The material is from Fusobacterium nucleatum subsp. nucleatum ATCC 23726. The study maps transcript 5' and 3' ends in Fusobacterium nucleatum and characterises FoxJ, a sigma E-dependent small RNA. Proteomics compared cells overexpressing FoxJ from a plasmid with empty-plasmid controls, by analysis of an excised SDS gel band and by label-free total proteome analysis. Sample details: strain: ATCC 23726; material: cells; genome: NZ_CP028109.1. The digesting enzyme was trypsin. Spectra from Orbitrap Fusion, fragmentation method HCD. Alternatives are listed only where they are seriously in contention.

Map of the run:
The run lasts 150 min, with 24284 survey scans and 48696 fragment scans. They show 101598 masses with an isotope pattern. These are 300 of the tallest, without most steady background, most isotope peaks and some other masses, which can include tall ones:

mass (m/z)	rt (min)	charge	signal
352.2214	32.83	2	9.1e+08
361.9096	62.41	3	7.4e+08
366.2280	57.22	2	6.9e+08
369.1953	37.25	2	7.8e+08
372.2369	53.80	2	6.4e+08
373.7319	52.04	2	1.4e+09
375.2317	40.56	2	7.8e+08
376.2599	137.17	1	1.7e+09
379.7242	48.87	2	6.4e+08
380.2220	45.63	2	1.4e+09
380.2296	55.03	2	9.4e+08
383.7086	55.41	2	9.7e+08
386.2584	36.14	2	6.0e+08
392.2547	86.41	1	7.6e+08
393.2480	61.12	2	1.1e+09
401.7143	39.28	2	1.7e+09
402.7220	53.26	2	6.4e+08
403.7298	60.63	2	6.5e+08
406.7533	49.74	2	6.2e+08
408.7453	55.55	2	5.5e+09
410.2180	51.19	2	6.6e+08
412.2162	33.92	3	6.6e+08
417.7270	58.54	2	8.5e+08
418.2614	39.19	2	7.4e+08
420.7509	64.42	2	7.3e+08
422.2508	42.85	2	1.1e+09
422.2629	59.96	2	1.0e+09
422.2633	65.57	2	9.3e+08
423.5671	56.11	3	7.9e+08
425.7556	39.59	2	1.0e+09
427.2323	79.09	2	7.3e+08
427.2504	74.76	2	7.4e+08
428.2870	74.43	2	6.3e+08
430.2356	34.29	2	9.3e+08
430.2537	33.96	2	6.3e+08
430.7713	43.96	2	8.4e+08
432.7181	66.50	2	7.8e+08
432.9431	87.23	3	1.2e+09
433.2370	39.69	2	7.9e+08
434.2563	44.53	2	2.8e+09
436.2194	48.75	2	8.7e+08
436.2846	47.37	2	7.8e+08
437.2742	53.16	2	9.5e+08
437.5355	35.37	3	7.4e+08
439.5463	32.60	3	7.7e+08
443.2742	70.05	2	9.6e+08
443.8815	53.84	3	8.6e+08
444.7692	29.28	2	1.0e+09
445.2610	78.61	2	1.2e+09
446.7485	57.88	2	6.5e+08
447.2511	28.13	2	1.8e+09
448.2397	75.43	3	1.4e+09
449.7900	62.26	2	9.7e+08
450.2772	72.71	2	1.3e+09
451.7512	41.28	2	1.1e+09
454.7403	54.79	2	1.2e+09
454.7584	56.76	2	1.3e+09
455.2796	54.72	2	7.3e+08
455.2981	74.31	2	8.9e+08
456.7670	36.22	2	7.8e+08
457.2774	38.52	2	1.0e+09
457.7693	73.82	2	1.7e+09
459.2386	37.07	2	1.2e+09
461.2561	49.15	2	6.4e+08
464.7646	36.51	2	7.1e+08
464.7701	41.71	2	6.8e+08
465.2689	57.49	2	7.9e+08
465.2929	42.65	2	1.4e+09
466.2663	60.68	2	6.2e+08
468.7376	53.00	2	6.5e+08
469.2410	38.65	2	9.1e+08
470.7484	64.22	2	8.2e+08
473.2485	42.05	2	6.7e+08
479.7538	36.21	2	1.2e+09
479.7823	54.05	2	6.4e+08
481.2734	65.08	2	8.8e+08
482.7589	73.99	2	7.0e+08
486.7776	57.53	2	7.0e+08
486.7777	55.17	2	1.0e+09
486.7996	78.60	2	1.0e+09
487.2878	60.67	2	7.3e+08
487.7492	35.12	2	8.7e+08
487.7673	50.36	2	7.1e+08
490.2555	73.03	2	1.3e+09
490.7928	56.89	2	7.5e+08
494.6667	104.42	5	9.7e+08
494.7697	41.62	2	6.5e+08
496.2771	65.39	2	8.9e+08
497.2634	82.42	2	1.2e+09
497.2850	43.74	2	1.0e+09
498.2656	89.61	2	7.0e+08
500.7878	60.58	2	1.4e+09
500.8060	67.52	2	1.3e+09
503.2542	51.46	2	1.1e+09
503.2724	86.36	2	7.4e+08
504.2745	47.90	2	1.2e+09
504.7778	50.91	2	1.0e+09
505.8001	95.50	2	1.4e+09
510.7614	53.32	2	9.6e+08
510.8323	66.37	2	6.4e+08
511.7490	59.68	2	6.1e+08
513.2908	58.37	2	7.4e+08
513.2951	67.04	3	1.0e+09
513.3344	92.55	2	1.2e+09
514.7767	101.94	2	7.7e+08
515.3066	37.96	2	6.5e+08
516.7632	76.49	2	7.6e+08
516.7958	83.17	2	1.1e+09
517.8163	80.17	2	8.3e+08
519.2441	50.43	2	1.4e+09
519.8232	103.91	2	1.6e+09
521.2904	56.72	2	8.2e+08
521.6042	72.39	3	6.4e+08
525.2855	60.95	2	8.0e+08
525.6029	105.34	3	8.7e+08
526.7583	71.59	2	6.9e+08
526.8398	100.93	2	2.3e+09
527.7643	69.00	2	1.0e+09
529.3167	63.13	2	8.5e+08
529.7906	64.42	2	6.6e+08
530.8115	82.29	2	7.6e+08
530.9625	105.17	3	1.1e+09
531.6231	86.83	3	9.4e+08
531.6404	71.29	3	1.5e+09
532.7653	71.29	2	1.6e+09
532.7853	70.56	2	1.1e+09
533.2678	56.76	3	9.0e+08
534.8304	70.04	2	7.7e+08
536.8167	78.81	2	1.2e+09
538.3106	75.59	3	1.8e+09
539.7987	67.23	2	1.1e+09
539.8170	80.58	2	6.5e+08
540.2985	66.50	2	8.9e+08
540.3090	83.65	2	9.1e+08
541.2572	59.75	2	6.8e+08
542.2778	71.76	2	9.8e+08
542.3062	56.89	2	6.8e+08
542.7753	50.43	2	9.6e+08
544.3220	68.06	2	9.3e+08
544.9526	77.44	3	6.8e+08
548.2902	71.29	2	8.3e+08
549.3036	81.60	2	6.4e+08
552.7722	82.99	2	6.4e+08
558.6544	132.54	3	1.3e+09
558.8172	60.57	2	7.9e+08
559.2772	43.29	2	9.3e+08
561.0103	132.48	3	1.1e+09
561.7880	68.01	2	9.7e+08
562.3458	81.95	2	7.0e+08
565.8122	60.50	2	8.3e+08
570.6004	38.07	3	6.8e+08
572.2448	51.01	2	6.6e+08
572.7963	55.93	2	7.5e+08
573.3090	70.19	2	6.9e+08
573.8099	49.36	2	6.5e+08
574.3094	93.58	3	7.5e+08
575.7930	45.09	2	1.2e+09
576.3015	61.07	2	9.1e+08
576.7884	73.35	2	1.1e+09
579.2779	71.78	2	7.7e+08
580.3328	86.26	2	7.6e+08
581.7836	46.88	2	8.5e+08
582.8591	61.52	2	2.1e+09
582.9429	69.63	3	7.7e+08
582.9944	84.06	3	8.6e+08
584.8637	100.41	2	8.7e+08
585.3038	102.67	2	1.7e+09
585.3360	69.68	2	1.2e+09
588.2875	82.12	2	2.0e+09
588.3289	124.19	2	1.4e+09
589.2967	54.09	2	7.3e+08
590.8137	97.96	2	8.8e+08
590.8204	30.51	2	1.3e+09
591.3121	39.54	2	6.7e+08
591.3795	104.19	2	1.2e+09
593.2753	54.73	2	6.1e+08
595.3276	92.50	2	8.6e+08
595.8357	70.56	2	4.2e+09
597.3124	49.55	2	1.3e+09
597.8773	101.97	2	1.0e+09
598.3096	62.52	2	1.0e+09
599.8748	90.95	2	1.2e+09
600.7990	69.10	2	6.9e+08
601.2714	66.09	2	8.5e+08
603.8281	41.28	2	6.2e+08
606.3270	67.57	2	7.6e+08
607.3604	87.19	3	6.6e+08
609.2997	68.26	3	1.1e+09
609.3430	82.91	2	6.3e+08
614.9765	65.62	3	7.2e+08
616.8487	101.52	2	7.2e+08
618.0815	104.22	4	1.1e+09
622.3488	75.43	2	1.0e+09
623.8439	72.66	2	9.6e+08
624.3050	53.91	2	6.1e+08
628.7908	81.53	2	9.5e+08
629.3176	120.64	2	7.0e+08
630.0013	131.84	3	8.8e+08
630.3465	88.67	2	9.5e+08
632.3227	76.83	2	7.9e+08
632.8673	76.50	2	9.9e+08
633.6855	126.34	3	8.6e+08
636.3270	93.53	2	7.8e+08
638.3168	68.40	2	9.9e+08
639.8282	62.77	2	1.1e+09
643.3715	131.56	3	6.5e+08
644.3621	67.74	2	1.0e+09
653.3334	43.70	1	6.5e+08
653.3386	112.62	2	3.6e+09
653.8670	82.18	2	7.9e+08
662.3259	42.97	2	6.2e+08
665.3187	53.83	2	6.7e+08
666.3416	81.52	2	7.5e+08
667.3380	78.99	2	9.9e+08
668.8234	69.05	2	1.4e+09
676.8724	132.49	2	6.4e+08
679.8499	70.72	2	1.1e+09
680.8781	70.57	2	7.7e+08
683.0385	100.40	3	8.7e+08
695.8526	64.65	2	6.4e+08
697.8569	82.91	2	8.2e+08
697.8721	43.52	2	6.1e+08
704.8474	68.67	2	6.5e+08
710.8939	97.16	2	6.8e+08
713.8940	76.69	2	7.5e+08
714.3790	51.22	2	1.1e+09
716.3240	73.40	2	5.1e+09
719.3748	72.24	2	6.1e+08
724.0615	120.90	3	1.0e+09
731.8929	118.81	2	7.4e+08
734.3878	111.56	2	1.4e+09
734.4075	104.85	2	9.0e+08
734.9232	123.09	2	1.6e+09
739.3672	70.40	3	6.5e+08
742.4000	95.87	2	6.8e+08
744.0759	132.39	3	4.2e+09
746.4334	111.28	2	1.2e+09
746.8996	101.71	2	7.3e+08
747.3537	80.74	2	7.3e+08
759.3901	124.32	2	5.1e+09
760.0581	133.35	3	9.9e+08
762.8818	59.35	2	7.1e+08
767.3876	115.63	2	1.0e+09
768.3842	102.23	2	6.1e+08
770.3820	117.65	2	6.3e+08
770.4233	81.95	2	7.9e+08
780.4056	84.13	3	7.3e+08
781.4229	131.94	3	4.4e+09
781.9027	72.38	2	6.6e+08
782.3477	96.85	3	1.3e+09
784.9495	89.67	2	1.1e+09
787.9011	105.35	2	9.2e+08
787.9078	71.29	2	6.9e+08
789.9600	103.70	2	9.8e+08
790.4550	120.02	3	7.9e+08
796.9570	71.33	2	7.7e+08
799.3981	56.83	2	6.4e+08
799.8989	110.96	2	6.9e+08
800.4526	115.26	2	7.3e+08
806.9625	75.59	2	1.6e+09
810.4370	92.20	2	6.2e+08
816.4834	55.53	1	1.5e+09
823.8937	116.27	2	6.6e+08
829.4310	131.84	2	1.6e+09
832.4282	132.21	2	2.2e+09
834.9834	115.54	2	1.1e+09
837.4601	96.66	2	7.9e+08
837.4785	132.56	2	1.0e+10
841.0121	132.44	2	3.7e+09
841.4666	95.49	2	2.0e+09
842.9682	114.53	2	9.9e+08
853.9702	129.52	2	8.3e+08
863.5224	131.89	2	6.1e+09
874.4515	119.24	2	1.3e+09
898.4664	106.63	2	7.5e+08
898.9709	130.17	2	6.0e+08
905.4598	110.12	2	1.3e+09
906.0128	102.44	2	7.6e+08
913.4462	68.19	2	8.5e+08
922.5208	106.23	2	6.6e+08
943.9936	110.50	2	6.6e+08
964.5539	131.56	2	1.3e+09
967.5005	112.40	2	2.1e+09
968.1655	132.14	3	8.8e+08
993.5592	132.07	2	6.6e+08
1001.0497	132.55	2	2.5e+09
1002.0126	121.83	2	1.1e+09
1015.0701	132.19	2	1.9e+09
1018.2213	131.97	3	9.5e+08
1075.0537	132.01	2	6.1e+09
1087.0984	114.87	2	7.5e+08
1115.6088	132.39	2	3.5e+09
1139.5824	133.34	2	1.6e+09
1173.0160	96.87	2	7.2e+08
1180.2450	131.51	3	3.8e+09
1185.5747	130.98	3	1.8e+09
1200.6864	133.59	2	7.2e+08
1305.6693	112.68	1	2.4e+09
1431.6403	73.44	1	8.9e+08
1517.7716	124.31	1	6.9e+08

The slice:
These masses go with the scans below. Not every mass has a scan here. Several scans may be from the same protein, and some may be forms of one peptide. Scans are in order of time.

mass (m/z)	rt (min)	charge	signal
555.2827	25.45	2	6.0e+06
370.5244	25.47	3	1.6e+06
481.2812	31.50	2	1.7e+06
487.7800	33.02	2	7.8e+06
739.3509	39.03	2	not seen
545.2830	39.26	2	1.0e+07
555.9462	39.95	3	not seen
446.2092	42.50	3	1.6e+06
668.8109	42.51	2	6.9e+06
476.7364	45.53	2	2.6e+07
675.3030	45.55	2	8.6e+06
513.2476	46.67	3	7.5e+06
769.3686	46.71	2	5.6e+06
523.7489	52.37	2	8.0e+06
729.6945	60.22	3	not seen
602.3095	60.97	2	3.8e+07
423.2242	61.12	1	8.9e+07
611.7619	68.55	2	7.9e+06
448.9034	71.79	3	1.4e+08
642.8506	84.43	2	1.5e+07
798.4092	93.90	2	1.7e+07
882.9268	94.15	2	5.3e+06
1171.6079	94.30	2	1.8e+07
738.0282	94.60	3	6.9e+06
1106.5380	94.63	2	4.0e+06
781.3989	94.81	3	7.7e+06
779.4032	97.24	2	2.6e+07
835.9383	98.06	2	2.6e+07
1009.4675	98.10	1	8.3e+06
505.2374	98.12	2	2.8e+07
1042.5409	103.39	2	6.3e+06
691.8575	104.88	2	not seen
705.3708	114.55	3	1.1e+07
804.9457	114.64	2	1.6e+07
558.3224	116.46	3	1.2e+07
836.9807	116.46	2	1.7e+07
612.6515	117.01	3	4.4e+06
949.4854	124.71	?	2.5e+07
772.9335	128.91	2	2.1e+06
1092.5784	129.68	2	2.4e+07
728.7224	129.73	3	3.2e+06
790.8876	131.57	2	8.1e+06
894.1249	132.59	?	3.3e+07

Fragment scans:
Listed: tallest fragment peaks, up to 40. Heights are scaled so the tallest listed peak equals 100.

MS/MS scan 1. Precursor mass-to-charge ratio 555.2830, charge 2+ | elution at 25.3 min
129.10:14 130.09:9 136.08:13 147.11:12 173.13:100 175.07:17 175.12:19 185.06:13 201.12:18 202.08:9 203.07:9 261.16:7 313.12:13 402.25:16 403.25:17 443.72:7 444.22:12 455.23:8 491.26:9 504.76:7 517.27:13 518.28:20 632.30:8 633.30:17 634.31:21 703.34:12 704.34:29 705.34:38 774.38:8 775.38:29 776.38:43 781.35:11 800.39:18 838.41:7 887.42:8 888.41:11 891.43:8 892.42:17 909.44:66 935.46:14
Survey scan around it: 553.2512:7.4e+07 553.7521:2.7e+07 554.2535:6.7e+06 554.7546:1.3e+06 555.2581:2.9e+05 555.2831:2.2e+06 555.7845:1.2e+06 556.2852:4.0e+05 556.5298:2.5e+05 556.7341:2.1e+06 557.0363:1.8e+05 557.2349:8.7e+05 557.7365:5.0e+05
Sequence: TVAERENYK - confident
Identified fragments: 173.13 = a2 | 909.44 = y7 | 201.12 = b2 | 800.39 = b7 | 892.42 = y7-17 | 129.10 = y1-18 | 136.08 = imm. Y | 147.11 = y1 | 130.09 = y1-17 | 891.43 = y7-18 | 455.23 = y7(2+) | 504.76 = y8(2+) | 838.41 = y6

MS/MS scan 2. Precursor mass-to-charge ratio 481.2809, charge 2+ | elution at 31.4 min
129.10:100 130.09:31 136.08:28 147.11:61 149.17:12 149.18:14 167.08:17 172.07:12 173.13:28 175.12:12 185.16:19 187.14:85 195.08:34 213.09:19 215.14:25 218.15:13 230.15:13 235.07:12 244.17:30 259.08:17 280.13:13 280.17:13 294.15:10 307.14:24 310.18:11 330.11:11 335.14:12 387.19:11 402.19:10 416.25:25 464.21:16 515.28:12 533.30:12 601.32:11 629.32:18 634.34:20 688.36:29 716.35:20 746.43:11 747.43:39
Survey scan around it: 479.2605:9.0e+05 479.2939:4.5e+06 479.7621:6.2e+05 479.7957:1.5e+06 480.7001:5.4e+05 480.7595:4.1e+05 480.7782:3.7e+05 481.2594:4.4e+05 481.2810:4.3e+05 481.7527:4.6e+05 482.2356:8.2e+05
Sequence: TLLTKEEK - confident
Identified fragments: 129.10 = y1-18 | 187.14 = a2 | 147.11 = y1 | 747.43 = y6 | 130.09 = y1-17 | 215.14 = b2 | 634.34 = y5 | 515.28 = y4-18 | 533.30 = y4 | 387.19 = y3-18

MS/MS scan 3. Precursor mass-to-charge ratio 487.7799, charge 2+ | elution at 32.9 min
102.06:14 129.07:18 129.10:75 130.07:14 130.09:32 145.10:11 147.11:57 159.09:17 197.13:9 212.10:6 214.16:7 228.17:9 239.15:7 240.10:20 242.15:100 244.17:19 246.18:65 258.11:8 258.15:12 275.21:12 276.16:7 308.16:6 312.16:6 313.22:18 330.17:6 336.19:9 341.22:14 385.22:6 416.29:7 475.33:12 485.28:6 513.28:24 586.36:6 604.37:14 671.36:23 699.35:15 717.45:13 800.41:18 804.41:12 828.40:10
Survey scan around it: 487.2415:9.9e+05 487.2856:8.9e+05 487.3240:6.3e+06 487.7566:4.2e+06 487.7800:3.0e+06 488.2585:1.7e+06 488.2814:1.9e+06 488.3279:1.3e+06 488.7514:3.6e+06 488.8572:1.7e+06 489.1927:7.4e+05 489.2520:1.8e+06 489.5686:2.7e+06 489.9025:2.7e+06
Sequence: EQIESLKK - probable
Identified fragments: 129.10 = y1-18 | 147.11 = y1 | 130.09 = y1-17 | 240.10 = b2-18 | 604.37 = y5 | 102.06 = a1 | 717.45 = y6 | 275.21 = y2 | 475.33 = y4 | 258.11 = b2 | 330.17 = internal IES | 312.16 = internal IES-18 | 586.36 = y5-18
Further peaks fit a co-eluting peptide: VREQWEK, charge 2, m/z 487.76; its peaks: 276.16 = y2 | 385.22 = b3 | 513.28 = b4 | 699.35 = b5 | 828.40 = b6

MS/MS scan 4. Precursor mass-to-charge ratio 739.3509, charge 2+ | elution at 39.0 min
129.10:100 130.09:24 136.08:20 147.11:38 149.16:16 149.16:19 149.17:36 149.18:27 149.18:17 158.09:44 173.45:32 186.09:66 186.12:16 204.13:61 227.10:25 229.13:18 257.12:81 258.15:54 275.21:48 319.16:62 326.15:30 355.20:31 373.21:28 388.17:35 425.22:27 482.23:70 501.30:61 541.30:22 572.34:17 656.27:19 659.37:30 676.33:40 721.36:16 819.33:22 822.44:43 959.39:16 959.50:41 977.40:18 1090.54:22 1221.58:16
Sequence: NAAMMHYSAPEKK - confident
Identified fragments: 129.10 = y1-18 | 257.12 = b3 | 186.09 = b2 | 501.30 = y4 | 258.15 = internal EK | 275.21 = y2 | 158.09 = a2 | 822.44 = y7 | 959.50 = y8 | 147.11 = y1 | 388.17 = b4 | 355.20 = internal PEK | 659.37 = y6 | 227.10 = internal PE | 130.09 = y1-17 | 819.33 = b7 | 1090.54 = y9 | 136.08 = imm. Y | 656.27 = b6 | 977.40 = b9 | 229.13 = a3 | 572.34 = y5 | 959.39 = b9-18 | 1221.58 = y10

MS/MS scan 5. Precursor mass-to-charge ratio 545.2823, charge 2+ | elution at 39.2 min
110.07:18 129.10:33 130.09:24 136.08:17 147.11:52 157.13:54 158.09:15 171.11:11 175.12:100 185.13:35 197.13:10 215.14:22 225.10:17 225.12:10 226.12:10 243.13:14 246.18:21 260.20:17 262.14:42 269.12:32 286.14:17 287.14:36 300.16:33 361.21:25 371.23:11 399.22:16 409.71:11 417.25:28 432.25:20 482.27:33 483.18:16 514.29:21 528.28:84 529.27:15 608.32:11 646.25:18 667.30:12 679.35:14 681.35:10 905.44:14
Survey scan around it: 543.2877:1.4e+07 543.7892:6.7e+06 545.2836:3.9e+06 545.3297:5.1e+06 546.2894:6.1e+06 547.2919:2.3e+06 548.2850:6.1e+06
Sequence: AISHEEYIK - confident
Identified fragments: 157.13 = a2 | 147.11 = y1 | 185.13 = b2 | 129.10 = y1-18 | 130.09 = y1-17 | 110.07 = imm. H | 260.20 = y2 | 136.08 = imm. Y | 483.18 = internal SHEE | 905.44 = y7 | 667.30 = b6 | 409.71 = y6(2+) | 681.35 = y5

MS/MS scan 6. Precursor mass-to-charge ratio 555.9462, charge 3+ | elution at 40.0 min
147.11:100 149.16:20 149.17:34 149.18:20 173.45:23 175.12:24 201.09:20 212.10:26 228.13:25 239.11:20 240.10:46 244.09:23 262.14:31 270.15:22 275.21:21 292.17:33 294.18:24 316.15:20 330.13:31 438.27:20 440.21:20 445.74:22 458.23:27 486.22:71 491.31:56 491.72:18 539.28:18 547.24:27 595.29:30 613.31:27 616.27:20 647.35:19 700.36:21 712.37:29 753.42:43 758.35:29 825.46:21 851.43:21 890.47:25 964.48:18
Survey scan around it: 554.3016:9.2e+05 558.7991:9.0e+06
Sequence: QQLNEYHSEVYKK - confident
Identified fragments: 147.11 = y1 | 240.10 = b2-17 | 753.42 = y6 | 595.29 = b5-18 | 758.35 = b6-18 | 890.47 = y7 | 445.74 = y7(2+) | 275.21 = y2 | 316.15 = internal SEV | 438.27 = y3 | 239.11 = b2-18 | 491.72 = b8-18(2+)

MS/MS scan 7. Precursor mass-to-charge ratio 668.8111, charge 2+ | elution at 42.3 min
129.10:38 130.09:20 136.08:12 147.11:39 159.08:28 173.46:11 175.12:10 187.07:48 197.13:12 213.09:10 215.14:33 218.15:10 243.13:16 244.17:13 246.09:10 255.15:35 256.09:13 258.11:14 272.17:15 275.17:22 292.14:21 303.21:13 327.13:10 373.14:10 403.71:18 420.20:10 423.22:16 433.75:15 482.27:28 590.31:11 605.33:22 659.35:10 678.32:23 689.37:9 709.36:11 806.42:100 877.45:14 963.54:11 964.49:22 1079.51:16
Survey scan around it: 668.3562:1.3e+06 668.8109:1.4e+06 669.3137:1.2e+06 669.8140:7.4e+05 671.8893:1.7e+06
Sequence: DAADSAPSFGDRK - confident
Identified fragments: 806.42 = y7 | 187.07 = b2 | 147.11 = y1 | 129.10 = y1-18 | 159.08 = a2 | 964.49 = y9 | 130.09 = y1-17 | 403.71 = y7(2+) | 1079.51 = y10 | 877.45 = y8 | 258.11 = b3 | 303.21 = y2 | 709.36 = y6 | 373.14 = b4

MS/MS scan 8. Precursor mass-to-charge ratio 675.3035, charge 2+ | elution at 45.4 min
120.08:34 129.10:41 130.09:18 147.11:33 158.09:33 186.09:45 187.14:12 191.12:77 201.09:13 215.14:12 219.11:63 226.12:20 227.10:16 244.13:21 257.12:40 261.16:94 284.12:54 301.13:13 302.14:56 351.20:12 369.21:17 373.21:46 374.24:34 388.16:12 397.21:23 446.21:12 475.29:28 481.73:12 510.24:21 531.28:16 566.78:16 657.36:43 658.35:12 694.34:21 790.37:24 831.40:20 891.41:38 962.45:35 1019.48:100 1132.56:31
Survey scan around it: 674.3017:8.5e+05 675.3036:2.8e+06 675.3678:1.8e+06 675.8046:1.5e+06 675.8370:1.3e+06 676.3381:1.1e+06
Against scan 4, this peptide measures about 128.09 Da lighter. The peaks in common include scan 4's b2, b3, b4 and y1. Shifted by that mass: scan 4's y4 to 373.21 (y3 here), y6 to 531.28 (y5 here), y7 to 694.34 (y6 here), y8 to 831.40 (y7 here).
Sequence: NAAMMHYSAPEK - confident
Identified fragments: 373.21 = y3 | 186.09 = b2 | 129.10 = y1-18 | 257.12 = b3 | 147.11 = y1 | 158.09 = a2 | 694.34 = y6 | 831.40 = y7 | 130.09 = y1-17 | 531.28 = y5 | 388.16 = b4
Further peaks fit a co-eluting peptide: AFLGATDEENRK, charge 2, m/z 675.84; its peaks: 219.11 = b2 | 790.37 = y6 | 962.45 = y8 | 1019.48 = y9 | 1132.56 = y10

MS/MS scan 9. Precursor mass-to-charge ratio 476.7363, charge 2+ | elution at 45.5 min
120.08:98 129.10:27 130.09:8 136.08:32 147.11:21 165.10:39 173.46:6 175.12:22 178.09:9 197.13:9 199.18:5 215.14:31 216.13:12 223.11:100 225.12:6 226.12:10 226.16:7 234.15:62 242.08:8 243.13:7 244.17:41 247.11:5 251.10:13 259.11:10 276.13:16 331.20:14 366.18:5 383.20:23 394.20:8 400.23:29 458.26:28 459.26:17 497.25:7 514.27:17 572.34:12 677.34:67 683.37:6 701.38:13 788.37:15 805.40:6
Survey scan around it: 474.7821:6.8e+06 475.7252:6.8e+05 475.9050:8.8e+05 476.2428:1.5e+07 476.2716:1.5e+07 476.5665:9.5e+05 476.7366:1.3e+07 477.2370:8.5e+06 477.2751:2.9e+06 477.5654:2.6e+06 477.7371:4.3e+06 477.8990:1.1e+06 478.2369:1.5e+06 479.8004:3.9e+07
Sequence: FQYNPQR - confident
Identified fragments: 120.08 = imm. F | 677.34 = y5 | 136.08 = imm. Y | 400.23 = y3 | 383.20 = y3-17 | 175.12 = y1 | 514.27 = y4 | 276.13 = b2 | 788.37 = y6-17 | 259.11 = b2-17 | 497.25 = y4-17 | 805.40 = y6
Further peaks fit a co-eluting peptide: SYELGASPK, charge 2, m/z 476.24; its peaks: 147.11 = y1 | 244.17 = y2 | 251.10 = b2 | 331.20 = y3 | 459.26 = y5 | 572.34 = y6 | 701.38 = y7

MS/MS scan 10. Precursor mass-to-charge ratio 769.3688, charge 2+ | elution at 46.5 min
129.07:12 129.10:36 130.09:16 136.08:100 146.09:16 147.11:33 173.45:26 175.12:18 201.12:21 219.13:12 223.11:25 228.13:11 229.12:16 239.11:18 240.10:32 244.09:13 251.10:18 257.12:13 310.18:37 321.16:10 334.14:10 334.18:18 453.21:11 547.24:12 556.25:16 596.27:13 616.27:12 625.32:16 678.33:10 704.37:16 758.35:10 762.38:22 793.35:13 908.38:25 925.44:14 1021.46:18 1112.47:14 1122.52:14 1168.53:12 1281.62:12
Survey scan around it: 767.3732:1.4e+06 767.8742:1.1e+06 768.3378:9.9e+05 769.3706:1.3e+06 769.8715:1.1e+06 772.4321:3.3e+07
Relative to scan 6, this peptide measures about 128.09 Da lighter. Recurring here: that scan's y1. Moved by the same mass: that scan's y3 to 310.18 (y2 here), y6 to 625.32 (y5 here), y7 to 762.38 (y6 here).
Sequence: QQLNEYHSEVYK - confident
Identified fragments: 136.08 = imm. Y | 310.18 = y2 | 129.10 = y1-18 | 147.11 = y1 | 240.10 = b2-17 | 762.38 = y6 | 201.12 = internal EV-28 | 239.11 = b2-18 | 229.12 = internal EV | 625.32 = y5 | 130.09 = y1-17 | 556.25 = b9-18(2+) | 1112.47 = b9-17 | 925.44 = y7 | 244.09 = internal NE | 596.27 = b5-17 | 257.12 = b2 | 1168.53 = y9 | 1281.62 = y10 | 453.21 = internal HSEV | 228.13 = internal LN | 758.35 = b6-18
Further peaks fit a co-eluting peptide: YSYTIDDENC(+57.02)KK, charge 2, m/z 768.34; its peaks: 251.10 = b2 | 678.33 = y5 | 793.35 = y6 | 908.38 = y7 | 1021.46 = y8 | 1122.52 = y9

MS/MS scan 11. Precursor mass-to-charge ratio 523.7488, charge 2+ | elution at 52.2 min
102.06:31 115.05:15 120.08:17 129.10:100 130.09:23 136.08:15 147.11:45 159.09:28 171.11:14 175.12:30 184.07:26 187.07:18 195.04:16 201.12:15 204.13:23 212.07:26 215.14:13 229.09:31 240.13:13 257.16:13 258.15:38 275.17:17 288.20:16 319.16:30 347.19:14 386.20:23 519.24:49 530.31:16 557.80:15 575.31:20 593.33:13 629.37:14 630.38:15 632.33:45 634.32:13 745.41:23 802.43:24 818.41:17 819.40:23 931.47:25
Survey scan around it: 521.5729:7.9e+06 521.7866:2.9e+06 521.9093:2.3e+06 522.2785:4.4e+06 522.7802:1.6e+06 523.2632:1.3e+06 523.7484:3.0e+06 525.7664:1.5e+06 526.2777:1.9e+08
Sequence: NNWIDEQK - confident
Identified fragments: 129.10 = y1-18 | 519.24 = y4 | 632.33 = y5 | 147.11 = y1 | 258.15 = y2-17 | 102.06 = imm. E | 229.09 = b2 | 159.09 = imm. W | 212.07 = b2-17 | 130.09 = y1-17 | 386.20 = y3-18 | 818.41 = y6 | 275.17 = y2 | 257.16 = y2-18

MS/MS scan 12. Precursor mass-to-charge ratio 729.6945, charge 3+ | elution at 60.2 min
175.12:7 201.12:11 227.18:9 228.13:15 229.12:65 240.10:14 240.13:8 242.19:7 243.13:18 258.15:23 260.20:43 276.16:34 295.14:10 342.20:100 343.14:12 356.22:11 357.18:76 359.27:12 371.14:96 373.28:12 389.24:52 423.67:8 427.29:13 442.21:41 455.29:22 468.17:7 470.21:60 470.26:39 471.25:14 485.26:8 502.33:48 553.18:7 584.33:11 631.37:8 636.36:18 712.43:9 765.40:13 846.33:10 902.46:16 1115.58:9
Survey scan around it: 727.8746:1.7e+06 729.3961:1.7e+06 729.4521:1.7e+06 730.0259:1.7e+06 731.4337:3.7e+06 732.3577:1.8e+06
Sequence: C(+39.99)GTGHGVGHILNVHEGPHGIR - unlikely
Identified fragments: 636.36 = y6 | 902.46 = y8 | 765.40 = y7 | 846.33 = b9 | 1115.58 = y10 | 423.67 = b9(2+) | 175.12 = y1 | 553.18 = b6

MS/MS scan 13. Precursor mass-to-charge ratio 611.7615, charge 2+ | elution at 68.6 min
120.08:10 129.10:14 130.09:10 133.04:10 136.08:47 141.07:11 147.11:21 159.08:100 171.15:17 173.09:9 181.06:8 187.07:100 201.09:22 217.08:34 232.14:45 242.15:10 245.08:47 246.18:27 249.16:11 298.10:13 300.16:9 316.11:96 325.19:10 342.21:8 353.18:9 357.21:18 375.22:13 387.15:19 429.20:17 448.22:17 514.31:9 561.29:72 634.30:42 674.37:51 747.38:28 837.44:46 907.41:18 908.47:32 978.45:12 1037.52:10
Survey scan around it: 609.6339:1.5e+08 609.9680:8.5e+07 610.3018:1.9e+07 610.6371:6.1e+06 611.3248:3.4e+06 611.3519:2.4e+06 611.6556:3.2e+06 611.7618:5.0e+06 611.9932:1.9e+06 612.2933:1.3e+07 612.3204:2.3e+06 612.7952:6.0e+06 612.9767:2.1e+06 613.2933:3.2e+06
Sequence: DEAC(+57.02)LWTDGR - confident
Identified fragments: 316.11 = b3 | 245.08 = b2 | 232.14 = y2 | 634.30 = y5 | 217.08 = a2 | 747.38 = y6 | 907.41 = y7 | 448.22 = y4 | 298.10 = b3-18 | 978.45 = y8 | 133.04 = imm. C(cam)
Further peaks fit a co-eluting peptide: DAEAYLGEEVK, charge 2, m/z 612.30; its peaks: 147.11 = y1 | 187.07 = b2 | 246.18 = y2 | 375.22 = y3 | 387.15 = b4 | 561.29 = y5 | 674.37 = y6 | 837.44 = y7 | 908.47 = y8 | 1037.52 = y9

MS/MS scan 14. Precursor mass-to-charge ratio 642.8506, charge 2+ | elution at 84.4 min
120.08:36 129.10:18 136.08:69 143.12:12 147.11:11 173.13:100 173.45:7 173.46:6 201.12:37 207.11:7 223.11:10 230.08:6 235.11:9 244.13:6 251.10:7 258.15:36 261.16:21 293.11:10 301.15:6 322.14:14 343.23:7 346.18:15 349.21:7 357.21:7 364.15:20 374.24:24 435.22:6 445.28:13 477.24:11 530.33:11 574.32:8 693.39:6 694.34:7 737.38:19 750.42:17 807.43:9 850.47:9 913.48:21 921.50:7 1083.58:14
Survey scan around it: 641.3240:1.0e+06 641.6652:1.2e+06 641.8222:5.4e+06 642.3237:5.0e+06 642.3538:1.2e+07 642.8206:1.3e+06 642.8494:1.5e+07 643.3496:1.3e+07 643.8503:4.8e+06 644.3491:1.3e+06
Sequence: ISYAIYEAINK - probable
Identified fragments: 173.13 = a2 | 136.08 = imm. Y | 201.12 = b2 | 374.24 = y3 | 261.16 = y2 | 364.15 = internal YEA | 737.38 = y6 | 129.10 = y1-18 | 346.18 = b3-18 | 322.14 = internal SYA | 445.28 = y4 | 477.24 = internal AIYE | 147.11 = y1 | 223.11 = internal SY-28 | 293.11 = internal YE | 850.47 = y7 | 235.11 = internal YA | 574.32 = y5 | 251.10 = internal SY | 357.21 = y3-17 | 921.50 = y8 | 207.11 = internal YA-28 | 435.22 = b4 | 244.13 = y2-17
Further peaks fit a co-eluting peptide: TVGIYGYGVNLK, charge 2, m/z 642.35; its peaks: 258.15 = b3 | 530.33 = y5 | 693.39 = y6 | 750.42 = y7 | 913.48 = y8 | 1083.58 = y10

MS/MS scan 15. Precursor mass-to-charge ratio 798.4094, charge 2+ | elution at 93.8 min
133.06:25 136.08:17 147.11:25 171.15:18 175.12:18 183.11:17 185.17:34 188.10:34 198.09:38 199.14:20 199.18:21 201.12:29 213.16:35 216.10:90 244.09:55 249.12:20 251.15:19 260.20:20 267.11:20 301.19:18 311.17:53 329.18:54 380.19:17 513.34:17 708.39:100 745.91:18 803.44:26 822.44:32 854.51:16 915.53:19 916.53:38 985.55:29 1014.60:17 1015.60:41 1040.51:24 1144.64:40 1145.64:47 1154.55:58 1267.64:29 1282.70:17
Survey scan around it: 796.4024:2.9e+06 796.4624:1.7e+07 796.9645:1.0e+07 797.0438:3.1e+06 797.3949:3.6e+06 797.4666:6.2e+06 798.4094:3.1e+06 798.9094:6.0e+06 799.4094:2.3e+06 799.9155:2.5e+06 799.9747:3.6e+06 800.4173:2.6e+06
Sequence: NTLINSMNPSTYLK - confident
Identified fragments: 708.39 = y6 | 216.10 = b2 | 1154.55 = y10 | 329.18 = b3 | 311.17 = b3-18 | 198.09 = b2-18 | 188.10 = a2 | 822.44 = y7 | 1267.64 = y11 | 147.11 = y1 | 1040.51 = y9 | 260.20 = y2 | 301.19 = a3 | 136.08 = imm. Y

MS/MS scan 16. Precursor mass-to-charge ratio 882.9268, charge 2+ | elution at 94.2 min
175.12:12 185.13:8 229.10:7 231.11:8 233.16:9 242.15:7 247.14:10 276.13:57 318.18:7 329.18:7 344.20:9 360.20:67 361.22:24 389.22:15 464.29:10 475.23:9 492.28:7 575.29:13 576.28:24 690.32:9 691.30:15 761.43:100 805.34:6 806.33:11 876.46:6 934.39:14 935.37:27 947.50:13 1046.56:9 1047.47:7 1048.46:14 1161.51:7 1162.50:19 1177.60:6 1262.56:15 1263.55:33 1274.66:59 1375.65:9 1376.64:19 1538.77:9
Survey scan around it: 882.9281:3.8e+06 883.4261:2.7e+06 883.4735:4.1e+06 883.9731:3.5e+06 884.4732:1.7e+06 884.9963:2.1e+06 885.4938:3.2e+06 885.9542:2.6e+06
Sequence: AGFILTNIEDDTN(+0.98)GAGR - confident
Identified fragments: 360.20 = y4 | 276.13 = b3 | 1263.55 = y12 | 935.37 = y9 | 576.28 = y6 | 361.22 = a4 | 1162.50 = y11 | 1376.64 = y13 | 691.30 = y7 | 389.22 = b4 | 1048.46 = y10 | 175.12 = y1 | 806.33 = y8 | 475.23 = y5 | 318.18 = internal GFI | 329.18 = internal LTN

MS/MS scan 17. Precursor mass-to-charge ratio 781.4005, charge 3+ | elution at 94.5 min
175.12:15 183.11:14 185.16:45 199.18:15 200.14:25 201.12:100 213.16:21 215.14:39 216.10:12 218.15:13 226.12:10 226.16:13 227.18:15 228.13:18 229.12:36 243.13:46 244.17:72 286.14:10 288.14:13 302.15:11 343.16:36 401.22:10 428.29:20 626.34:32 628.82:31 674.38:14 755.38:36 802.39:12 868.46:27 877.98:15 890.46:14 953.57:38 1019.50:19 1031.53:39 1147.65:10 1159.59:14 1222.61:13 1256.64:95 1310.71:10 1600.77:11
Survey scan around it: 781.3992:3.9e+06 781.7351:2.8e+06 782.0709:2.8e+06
Sequence: LEVGMIVTNEPGAYIEGSHGIR - probable
Identified fragments: 201.12 = internal VT | 1256.64 = y12 | 243.13 = b2 | 185.16 = internal IV-28 | 1031.53 = y9 | 215.14 = a2 | 755.38 = y7 | 229.12 = internal EV | 626.34 = y6 | 628.82 = y12(2+) | 868.46 = y8 | 213.16 = internal IV | 175.12 = y1 | 1159.59 = y11 | 183.11 = internal VT-18 | 1222.61 = b12-18 | 288.14 = internal VGM | 216.10 = internal TN | 302.15 = internal GMI | 1600.77 = y15 | 401.22 = internal VGMI | 286.14 = internal EVG | 226.12 = internal PGA

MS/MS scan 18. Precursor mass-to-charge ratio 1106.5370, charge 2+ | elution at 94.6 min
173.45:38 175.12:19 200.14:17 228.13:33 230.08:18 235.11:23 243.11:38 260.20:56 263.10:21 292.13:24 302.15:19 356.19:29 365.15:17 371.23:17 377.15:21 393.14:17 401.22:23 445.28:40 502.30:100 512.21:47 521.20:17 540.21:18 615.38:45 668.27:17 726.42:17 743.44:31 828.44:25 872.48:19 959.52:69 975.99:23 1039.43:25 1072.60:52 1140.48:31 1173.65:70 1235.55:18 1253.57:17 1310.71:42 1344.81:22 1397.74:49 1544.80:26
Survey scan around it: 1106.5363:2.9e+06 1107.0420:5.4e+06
Sequence: FDGGYQFSHTLSEQLGGQLK - confident
Identified fragments: 502.30 = y5 | 1173.65 = y11 | 959.52 = y9 | 260.20 = y2 | 1072.60 = y10 | 1397.74 = y13 | 512.21 = a5 | 615.38 = y6 | 1310.71 = y12 | 445.28 = y4 | 243.11 = internal GGQ | 228.13 = internal LGG | 743.44 = y7 | 1140.48 = b10 | 356.19 = internal QLGG | 1544.80 = y14 | 1039.43 = b9 | 292.13 = a3 | 235.11 = a2 | 377.15 = b4 | 263.10 = b2 | 872.48 = y8 | 1235.55 = b11-18 | 230.08 = internal DGG | 540.21 = b5 | 393.14 = internal DGGY | 726.42 = y7-17 | 668.27 = b6 | 371.23 = y3-17 | 1253.57 = b11

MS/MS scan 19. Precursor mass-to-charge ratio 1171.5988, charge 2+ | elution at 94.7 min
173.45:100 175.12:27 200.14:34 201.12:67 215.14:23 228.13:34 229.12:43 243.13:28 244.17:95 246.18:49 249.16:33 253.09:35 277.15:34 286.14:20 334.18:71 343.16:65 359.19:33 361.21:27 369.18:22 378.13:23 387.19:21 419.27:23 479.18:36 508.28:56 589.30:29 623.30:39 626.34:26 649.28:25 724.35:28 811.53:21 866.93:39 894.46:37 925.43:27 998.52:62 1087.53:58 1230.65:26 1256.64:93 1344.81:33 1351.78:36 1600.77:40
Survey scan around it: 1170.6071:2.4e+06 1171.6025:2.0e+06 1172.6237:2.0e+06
The same neutral mass as scan 17, at another charge and at about the same time. Shared peaks include that scan's b2, y1, y6, y12 and y15.
Sequence: LEVGMIVTNEPGAYIEGSHGIR - possible
Identified fragments: 1256.64 = y12 | 1600.77 = y15 | 243.13 = b2 | 175.12 = y1 | 626.34 = y6 | 215.14 = a2

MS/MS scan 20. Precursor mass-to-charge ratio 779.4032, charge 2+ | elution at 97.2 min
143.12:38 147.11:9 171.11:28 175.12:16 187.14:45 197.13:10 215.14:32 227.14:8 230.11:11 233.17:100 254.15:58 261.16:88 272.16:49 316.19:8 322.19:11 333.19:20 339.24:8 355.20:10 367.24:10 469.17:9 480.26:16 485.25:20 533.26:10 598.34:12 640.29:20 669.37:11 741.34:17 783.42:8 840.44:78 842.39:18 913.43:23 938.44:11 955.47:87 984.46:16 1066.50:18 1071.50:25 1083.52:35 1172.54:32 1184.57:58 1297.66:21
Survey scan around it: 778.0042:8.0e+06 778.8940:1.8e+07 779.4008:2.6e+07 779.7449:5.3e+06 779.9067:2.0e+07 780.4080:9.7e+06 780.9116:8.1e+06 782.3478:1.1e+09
Sequence: IFITQN(+0.98)GNALYFR - confident
Identified fragments: 233.17 = a2 | 261.16 = b2 | 955.47 = y8 | 840.44 = y7 | 1184.57 = y10 | 187.14 = internal IT-28 | 1083.52 = y9 | 215.14 = internal IT | 1297.66 = y11 | 485.25 = y3 | 1066.50 = y9-17 | 175.12 = y1 | 598.34 = y4 | 938.44 = y8-17 | 322.19 = y2 | 669.37 = y5 | 230.11 = internal TQ | 197.13 = internal IT-18 | 783.42 = y6

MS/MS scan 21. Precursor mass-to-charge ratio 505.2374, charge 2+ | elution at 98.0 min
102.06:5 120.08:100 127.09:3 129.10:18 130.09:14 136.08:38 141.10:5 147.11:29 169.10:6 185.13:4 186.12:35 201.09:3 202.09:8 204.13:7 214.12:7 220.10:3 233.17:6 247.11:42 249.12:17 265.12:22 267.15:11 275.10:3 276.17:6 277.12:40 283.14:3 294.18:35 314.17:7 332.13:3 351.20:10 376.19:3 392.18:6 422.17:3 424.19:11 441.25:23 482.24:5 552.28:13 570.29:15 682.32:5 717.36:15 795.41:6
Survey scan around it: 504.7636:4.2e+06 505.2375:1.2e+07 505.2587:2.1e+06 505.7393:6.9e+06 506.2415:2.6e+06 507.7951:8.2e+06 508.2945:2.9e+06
Sequence: EYFEFFK - confident
Identified fragments: 120.08 = imm. F | 277.12 = internal FE | 136.08 = imm. Y | 294.18 = y2 | 147.11 = y1 | 441.25 = y3 | 265.12 = a2 | 129.10 = y1-18 | 249.12 = internal FE-28 | 570.29 = y4 | 717.36 = y5 | 130.09 = y1-17 | 552.28 = y4-18 | 424.19 = internal FEF | 276.17 = y2-18 | 102.06 = a1 | 422.17 = b3-18 | 275.10 = b2-18

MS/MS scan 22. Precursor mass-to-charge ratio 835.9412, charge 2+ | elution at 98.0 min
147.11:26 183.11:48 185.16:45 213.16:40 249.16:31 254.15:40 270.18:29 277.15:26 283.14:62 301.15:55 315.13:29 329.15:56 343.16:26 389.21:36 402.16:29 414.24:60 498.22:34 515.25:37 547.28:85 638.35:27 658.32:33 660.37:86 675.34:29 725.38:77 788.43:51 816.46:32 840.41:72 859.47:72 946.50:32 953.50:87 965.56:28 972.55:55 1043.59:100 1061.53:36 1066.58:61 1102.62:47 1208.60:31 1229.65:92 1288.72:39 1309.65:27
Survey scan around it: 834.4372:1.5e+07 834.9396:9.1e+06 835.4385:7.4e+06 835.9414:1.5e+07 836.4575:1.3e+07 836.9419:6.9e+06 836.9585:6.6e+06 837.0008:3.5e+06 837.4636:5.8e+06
Sequence: IGDGVYLLDSGGTYLK - probable
Identified fragments: 1229.65 = y11 | 953.50 = y9 | 725.38 = y7 | 840.41 = y8 | 1066.58 = y10 | 329.15 = internal GDGV | 638.35 = y6 | 343.16 = b4 | 147.11 = y1
Further peaks fit a co-eluting peptide: ISAENIALALQGTGANK, charge 2, m/z 835.96; its peaks: 389.21 = y4 | 515.25 = b5 | 547.28 = y6 | 675.34 = y7 | 788.43 = y8 | 859.47 = y9 | 972.55 = y10 | 1043.59 = y11

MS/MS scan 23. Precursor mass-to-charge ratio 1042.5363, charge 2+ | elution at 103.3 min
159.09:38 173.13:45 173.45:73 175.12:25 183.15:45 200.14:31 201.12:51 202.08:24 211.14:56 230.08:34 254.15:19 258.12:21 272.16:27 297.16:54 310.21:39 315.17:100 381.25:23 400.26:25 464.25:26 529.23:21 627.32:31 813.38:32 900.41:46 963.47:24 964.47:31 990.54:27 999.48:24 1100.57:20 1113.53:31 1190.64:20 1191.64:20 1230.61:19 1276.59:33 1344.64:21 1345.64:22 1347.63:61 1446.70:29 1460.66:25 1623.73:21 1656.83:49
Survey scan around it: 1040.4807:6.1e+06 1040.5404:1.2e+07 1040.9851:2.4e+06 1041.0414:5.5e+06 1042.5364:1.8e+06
Sequence: ISNLPIVAYNVSGEYSMVK - confident
Identified fragments: 315.17 = b3 | 1347.63 = y12 | 211.14 = internal LP | 297.16 = b3-18 | 201.12 = b2 | 1656.83 = y15 | 900.41 = y8 | 173.13 = a2 | 183.15 = internal LP-28 | 310.21 = internal PIV | 1276.59 = y11 | 813.38 = y7 | 627.32 = y5 | 1113.53 = y10 | 1446.70 = y13 | 464.25 = y4 | 999.48 = y9 | 202.08 = internal SN | 381.25 = internal PIVA

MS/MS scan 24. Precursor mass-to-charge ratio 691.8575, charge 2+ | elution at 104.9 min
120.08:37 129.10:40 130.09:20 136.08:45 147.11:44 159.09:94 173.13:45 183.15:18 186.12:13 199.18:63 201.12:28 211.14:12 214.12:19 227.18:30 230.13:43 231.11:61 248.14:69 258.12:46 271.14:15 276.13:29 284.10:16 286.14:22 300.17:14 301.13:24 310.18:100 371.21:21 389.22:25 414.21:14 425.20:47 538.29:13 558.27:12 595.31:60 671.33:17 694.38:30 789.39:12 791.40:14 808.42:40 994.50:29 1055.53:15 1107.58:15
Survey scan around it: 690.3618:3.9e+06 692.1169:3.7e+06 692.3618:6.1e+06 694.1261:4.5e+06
Sequence: QFLWNVGIDYK - confident
Identified fragments: 310.18 = y2 | 159.09 = imm. W | 248.14 = a2 | 595.31 = y5 | 425.20 = y3 | 258.12 = b2-18 | 136.08 = imm. Y | 147.11 = y1 | 808.42 = y7 | 129.10 = y1-18 | 120.08 = imm. F | 694.38 = y6 | 276.13 = b2 | 994.50 = y8 | 389.22 = b3 | 301.13 = internal WN | 286.14 = internal GID | 371.21 = b3-18 | 130.09 = y1-17 | 214.12 = internal NV | 671.33 = b5-18 | 1055.53 = b9-18 | 1107.58 = y9 | 271.14 = internal NVG | 300.17 = internal LW | 414.21 = internal LWN | 791.40 = y7-17 | 538.29 = y4 | 186.12 = internal NV-28 | 558.27 = b4-17

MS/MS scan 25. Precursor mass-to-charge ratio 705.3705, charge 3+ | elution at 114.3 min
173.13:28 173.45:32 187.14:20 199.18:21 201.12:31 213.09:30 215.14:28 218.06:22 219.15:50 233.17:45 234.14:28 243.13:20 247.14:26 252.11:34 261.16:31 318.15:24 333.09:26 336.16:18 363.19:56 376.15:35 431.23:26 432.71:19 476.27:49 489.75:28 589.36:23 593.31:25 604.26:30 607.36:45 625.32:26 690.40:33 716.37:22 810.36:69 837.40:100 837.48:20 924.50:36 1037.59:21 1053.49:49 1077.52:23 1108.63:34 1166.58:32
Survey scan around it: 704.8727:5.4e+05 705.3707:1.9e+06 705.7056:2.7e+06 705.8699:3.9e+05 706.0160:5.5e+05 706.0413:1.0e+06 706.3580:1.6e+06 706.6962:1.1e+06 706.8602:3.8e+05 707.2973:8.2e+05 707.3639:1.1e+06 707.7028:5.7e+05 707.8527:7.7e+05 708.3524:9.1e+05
Sequence: GC(+57.02)DIIHNPVALSFTIISEK - confident
Identified fragments: 810.36 = b7 | 363.19 = y3 | 476.27 = y4 | 924.50 = y8 | 1108.63 = y10 | 690.40 = y6 | 333.09 = b3 | 318.15 = internal SFT-18 | 589.36 = y5 | 1077.52 = b10 | 218.06 = b2 | 1037.59 = y9 | 837.48 = y7 | 336.16 = internal SFT

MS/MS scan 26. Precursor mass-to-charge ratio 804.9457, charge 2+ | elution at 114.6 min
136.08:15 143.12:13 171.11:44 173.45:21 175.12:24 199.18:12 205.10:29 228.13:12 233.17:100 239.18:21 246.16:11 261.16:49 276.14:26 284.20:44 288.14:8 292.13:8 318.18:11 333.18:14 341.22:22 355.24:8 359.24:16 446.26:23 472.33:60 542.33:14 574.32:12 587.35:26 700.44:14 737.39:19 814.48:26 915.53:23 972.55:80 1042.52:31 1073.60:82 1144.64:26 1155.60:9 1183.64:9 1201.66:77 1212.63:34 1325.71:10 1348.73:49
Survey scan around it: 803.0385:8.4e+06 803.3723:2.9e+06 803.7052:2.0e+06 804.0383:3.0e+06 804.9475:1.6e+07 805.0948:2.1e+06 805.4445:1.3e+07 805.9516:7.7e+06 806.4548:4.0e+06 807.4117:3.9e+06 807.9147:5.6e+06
Sequence: FLFGATGTNLDILAR - confident
Identified fragments: 233.17 = a2 | 1073.60 = y10 | 972.55 = y9 | 1201.66 = y12 | 472.33 = y4 | 1348.73 = y13 | 261.16 = b2 | 205.10 = internal FG | 587.35 = y5 | 1144.64 = y11 | 276.14 = internal FGA | 814.48 = y7 | 175.12 = y1 | 915.53 = y8 | 359.24 = y3 | 700.44 = y6 | 228.13 = internal NL | 246.16 = y2 | 318.18 = internal LFG | 1183.64 = y12-18
Further peaks fit a co-eluting peptide: VAIIGLGTFYQLGEK, charge 2, m/z 804.95; its peaks: 171.11 = b2 | 284.20 = b3 | 333.18 = y3 | 446.26 = y4 | 574.32 = y5 | 737.39 = y6 | 1042.52 = y9 | 1155.60 = y10 | 1212.63 = y11 | 1325.71 = y12

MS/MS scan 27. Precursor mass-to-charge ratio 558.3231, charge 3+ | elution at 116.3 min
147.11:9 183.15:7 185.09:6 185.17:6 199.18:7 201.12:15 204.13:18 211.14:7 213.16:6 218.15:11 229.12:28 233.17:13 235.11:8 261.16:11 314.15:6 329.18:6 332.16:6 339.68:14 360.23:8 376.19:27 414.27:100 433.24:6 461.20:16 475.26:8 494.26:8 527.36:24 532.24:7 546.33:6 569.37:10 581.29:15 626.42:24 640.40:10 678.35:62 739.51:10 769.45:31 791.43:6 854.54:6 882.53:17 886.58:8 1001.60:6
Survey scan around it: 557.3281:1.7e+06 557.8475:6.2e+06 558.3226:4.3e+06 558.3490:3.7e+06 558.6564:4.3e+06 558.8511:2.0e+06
Sequence: KIDLVAELLPSFEAK - confident
Identified fragments: 678.35 = y6 | 769.45 = b7 | 882.53 = b8 | 461.20 = internal PSFE | 581.29 = y5 | 201.12 = y2-17 | 339.68 = y6(2+) | 218.15 = y2 | 569.37 = b5 | 640.40 = b6 | 147.11 = y1 | 494.26 = y4 | 532.24 = internal PSFEA | 329.18 = y3-18 | 314.15 = internal PSF-18 | 854.54 = a8 | 332.16 = internal PSF | 791.43 = y7
Further peaks fit a co-eluting peptide: IDFLVIPLGK, charge 2, m/z 557.85; its peaks: 204.13 = y2 | 229.12 = b2 | 376.19 = b3 | 414.27 = y4 | 527.36 = y5 | 626.42 = y6 | 739.51 = y7 | 886.58 = y8 | 1001.60 = y9

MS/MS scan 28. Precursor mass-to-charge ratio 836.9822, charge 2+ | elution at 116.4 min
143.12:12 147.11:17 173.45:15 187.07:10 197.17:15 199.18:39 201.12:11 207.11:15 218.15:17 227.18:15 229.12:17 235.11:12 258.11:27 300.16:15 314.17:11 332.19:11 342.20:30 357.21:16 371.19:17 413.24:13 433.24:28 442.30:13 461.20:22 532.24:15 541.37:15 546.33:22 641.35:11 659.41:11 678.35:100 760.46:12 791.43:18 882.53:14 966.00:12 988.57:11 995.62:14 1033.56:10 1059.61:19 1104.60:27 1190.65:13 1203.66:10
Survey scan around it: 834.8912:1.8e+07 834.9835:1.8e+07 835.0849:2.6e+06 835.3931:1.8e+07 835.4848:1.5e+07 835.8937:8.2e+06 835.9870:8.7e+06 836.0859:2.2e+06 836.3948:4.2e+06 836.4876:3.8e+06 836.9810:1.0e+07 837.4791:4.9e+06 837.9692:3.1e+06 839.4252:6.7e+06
The same neutral mass as scan 27, in a different charge state and at about the same time. Recurring here: scan 27's b8, y1, y2, y6 and y7.
Sequence: KIDLVAELLPSFEAK - confident
Identified fragments: 678.35 = y6 | 342.20 = internal IDL | 1104.60 = y10 | 461.20 = internal PSFE | 791.43 = y7 | 147.11 = y1 | 218.15 = y2 | 357.21 = b3 | 300.16 = internal VAE | 532.24 = internal PSFEA | 882.53 = b8 | 995.62 = b9 | 413.24 = internal LVAE | 314.17 = internal AEL | 201.12 = y2-17 | 1033.56 = y9 | 1203.66 = y11

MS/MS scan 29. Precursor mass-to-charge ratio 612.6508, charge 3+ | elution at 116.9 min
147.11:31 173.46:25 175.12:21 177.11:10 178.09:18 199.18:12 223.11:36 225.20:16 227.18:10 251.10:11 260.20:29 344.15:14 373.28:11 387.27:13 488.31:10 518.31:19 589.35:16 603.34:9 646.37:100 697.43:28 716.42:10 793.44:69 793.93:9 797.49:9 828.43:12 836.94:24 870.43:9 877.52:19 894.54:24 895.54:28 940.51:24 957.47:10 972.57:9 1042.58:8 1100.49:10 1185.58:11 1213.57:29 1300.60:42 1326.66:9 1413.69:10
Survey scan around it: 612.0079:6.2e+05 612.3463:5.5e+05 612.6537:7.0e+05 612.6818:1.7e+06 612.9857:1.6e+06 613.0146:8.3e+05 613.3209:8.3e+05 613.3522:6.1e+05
Sequence: YSLDRLNEELDDLLK - confident
Identified fragments: 223.11 = a2 | 147.11 = y1 | 260.20 = y2 | 836.94 = y14(2+) | 344.15 = internal LDD | 251.10 = b2 | 373.28 = y3 | 716.42 = y6 | 488.31 = y4 | 603.34 = y5
Further peaks fit a co-eluting peptide: KILLNDPTFFGAMLVR, charge 3, m/z 612.35; its peaks: 175.12 = y1 | 387.27 = y3 | 518.31 = y4 | 589.35 = y5 | 646.37 = y6 | 697.43 = b6 | 793.44 = y7 | 940.51 = y8

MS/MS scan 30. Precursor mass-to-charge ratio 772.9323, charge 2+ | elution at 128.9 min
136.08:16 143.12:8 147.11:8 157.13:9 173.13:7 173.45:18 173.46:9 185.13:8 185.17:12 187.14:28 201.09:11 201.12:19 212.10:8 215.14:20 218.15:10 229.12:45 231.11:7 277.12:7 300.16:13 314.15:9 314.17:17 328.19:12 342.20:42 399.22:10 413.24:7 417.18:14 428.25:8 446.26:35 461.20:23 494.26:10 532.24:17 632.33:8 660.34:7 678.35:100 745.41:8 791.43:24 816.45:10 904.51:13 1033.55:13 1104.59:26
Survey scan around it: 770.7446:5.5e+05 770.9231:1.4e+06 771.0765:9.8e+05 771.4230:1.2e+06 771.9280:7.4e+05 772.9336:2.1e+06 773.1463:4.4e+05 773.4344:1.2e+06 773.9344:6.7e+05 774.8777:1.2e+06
Against scan 27, the neutral mass is about 128.10 Da lighter. Shared peaks include scan 27's y1, y2, y4, y6 and y7.
Sequence: IDLVAELLPSFEAK - confident
Identified fragments: 678.35 = y6 | 229.12 = b2 | 342.20 = b3 | 1104.59 = y10 | 791.43 = y7 | 461.20 = internal PSFE | 201.12 = a2 | 314.17 = internal AEL | 532.24 = internal PSFEA | 904.51 = y8 | 300.16 = internal VAE | 1033.55 = y9 | 328.19 = internal DLV | 201.09 = internal AE | 494.26 = y4 | 399.22 = internal DLVA | 218.15 = y2 | 147.11 = y1 | 277.12 = internal FE | 413.24 = internal LVAE | 660.34 = y6-18

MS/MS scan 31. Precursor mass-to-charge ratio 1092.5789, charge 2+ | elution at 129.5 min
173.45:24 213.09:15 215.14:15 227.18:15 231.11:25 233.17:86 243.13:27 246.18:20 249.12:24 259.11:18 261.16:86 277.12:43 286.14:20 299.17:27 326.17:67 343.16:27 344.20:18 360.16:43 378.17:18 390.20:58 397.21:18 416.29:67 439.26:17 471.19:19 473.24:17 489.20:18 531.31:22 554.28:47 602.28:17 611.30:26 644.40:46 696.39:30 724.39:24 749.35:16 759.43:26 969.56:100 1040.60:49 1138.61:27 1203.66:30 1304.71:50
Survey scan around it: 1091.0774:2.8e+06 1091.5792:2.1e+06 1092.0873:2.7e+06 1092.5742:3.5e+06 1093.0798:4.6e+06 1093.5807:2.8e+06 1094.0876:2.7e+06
Sequence: FLEFETITYAPIDLDGIVK - confident
Identified fragments: 969.56 = y9 | 233.17 = a2 | 261.16 = b2 | 326.17 = internal PID | 416.29 = y4 | 390.20 = b3 | 1304.71 = y12 | 1040.60 = y10 | 554.28 = internal PIDLD | 644.40 = y6 | 277.12 = internal EF | 360.16 = internal FET-18 | 1203.66 = y11 | 243.13 = internal LE | 611.30 = internal PIDLDG | 759.43 = y7 | 249.12 = internal EF-28 | 531.31 = y5 | 246.18 = y2 | 286.14 = internal LDG | 397.21 = internal APID | 378.17 = internal FET | 259.11 = internal EF-18 | 439.26 = internal PIDL | 749.35 = b6-18 | 215.14 = internal TI

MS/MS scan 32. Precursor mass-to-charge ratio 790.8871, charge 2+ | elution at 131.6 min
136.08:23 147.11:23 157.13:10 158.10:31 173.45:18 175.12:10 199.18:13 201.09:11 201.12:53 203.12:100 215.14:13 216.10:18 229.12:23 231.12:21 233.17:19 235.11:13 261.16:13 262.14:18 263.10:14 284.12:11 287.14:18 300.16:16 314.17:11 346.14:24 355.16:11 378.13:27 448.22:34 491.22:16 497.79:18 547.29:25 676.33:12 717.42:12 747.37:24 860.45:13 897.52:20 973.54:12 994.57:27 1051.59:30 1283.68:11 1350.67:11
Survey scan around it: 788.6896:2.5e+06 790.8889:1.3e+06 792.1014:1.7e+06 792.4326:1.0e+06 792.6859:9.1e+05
Sequence: MVDFDLLAEVWDK - confident
Identified fragments: 203.12 = a2 | 448.22 = y3 | 378.13 = internal DFD | 547.29 = y4 | 346.14 = b3 | 747.37 = y6 | 147.11 = y1 | 231.12 = b2 | 262.14 = y2 | 491.22 = internal DFDL | 300.16 = internal AEV | 860.45 = y7 | 676.33 = y5 | 973.54 = y8 | 314.17 = internal LAE | 1350.67 = y11

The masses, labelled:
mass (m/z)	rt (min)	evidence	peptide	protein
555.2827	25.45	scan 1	TVAERENYK	Methyltransferase domain protein (D5REZ1)
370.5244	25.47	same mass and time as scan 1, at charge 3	TVAERENYK	Methyltransferase domain protein (D5REZ1)
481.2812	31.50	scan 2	TLLTKEEK	Creatinase (D5RD93)
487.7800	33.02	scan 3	EQIESLKK	Putative cysteine--tRNA ligase (D5RBW3)
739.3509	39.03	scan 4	NAAMMHYSAPEKK	Creatinase (D5RD93)
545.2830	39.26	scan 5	AISHEEYIK	Methyltransferase domain protein (D5REZ1)
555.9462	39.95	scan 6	QQLNEYHSEVYKK	Creatinase (D5RD93)
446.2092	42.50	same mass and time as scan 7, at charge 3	DAADSAPSFGDRK	hemB
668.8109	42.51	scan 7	DAADSAPSFGDRK	hemB
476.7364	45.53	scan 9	FQYNPQR	Creatinase (D5RD93)
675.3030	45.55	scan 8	NAAMMHYSAPEK	Creatinase (D5RD93)
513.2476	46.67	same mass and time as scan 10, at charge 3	QQLNEYHSEVYK	Creatinase (D5RD93)
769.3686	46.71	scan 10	QQLNEYHSEVYK	Creatinase (D5RD93)
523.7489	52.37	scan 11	NNWIDEQK	hemB
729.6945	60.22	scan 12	C(+39.99)GTGHGVGHILNVHEGPHGIR (only a guess)	Creatinase (D5RD93), if the peptide is right
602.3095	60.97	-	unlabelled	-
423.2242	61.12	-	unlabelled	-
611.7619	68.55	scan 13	DEAC(+57.02)LWTDGR	Creatinase (D5RD93)
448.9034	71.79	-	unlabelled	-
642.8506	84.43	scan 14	ISYAIYEAINK	Creatinase (D5RD93)
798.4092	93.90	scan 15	NTLINSMNPSTYLK	Creatinase (D5RD93)
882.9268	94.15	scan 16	AGFILTNIEDDTN(+0.98)GAGR	Methyltransferase domain protein (D5REZ1)
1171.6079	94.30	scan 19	LEVGMIVTNEPGAYIEGSHGIR (uncertain)	Creatinase (D5RD93), if the peptide is right
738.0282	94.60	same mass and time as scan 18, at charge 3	FDGGYQFSHTLSEQLGGQLK	Methyltransferase domain protein (D5REZ1)
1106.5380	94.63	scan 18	FDGGYQFSHTLSEQLGGQLK	Methyltransferase domain protein (D5REZ1)
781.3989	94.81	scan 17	LEVGMIVTNEPGAYIEGSHGIR	Creatinase (D5RD93)
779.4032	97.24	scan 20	IFITQN(+0.98)GNALYFR	Putative cysteine--tRNA ligase (D5RBW3)
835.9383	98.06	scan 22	IGDGVYLLDSGGTYLK	Creatinase (D5RD93)
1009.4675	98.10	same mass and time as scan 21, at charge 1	EYFEFFK	Creatinase (D5RD93)
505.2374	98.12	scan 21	EYFEFFK	Creatinase (D5RD93)
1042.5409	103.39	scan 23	ISNLPIVAYNVSGEYSMVK	hemB
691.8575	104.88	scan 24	QFLWNVGIDYK	Creatinase (D5RD93)
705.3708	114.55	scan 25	GC(+57.02)DIIHNPVALSFTIISEK	Creatinase (D5RD93)
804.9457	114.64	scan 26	FLFGATGTNLDILAR	Creatinase (D5RD93)
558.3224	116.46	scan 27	KIDLVAELLPSFEAK	Putative cysteine--tRNA ligase (D5RBW3)
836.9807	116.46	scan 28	KIDLVAELLPSFEAK	Putative cysteine--tRNA ligase (D5RBW3)
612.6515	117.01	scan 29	YSLDRLNEELDDLLK	hemB
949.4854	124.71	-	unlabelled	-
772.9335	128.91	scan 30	IDLVAELLPSFEAK	Putative cysteine--tRNA ligase (D5RBW3)
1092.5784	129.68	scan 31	FLEFETITYAPIDLDGIVK	Creatinase (D5RD93)
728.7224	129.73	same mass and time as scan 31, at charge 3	FLEFETITYAPIDLDGIVK	Creatinase (D5RD93)
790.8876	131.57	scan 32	MVDFDLLAEVWDK	Creatinase (D5RD93)
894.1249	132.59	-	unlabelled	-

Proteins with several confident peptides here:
- Scans 1, 5, 16 and 18: 4 peptides of Methyltransferase domain protein (HMPREF0397_1776, D5REZ1). These scans cover residues 25-33, 98-106 and 197-233 of its 249 residues.
- Scans 2, 4, 6, 8, 9, 10, 13, 14, 15, 17, 21, 22, 24, 25, 26, 31 and 32: 17 peptides of Creatinase (HMPREF0397_1178, D5RD93). These scans cover residues 60-69, 133-145, 201-219, 247-253, 269-293, 364-376, 380-395, 432-457, 479-507 and 525-564 of its 584 residues. Scans 12 and 19 may belong here too.
- Scans 3, 20, 27, 28 and 30: 4 peptides of Putative cysteine--tRNA ligase (HMPREF0397_0698, D5RBW3). These scans cover residues 43-55, 130-144 and 208-215 of its 317 residues.
- Scans 7, 11, 23 and 29: 4 peptides of Delta-aminolevulinic acid dehydratase (hemB, D5RD86). These scans cover residues 53-67, 204-216, 261-279 and 284-291 of its 322 residues.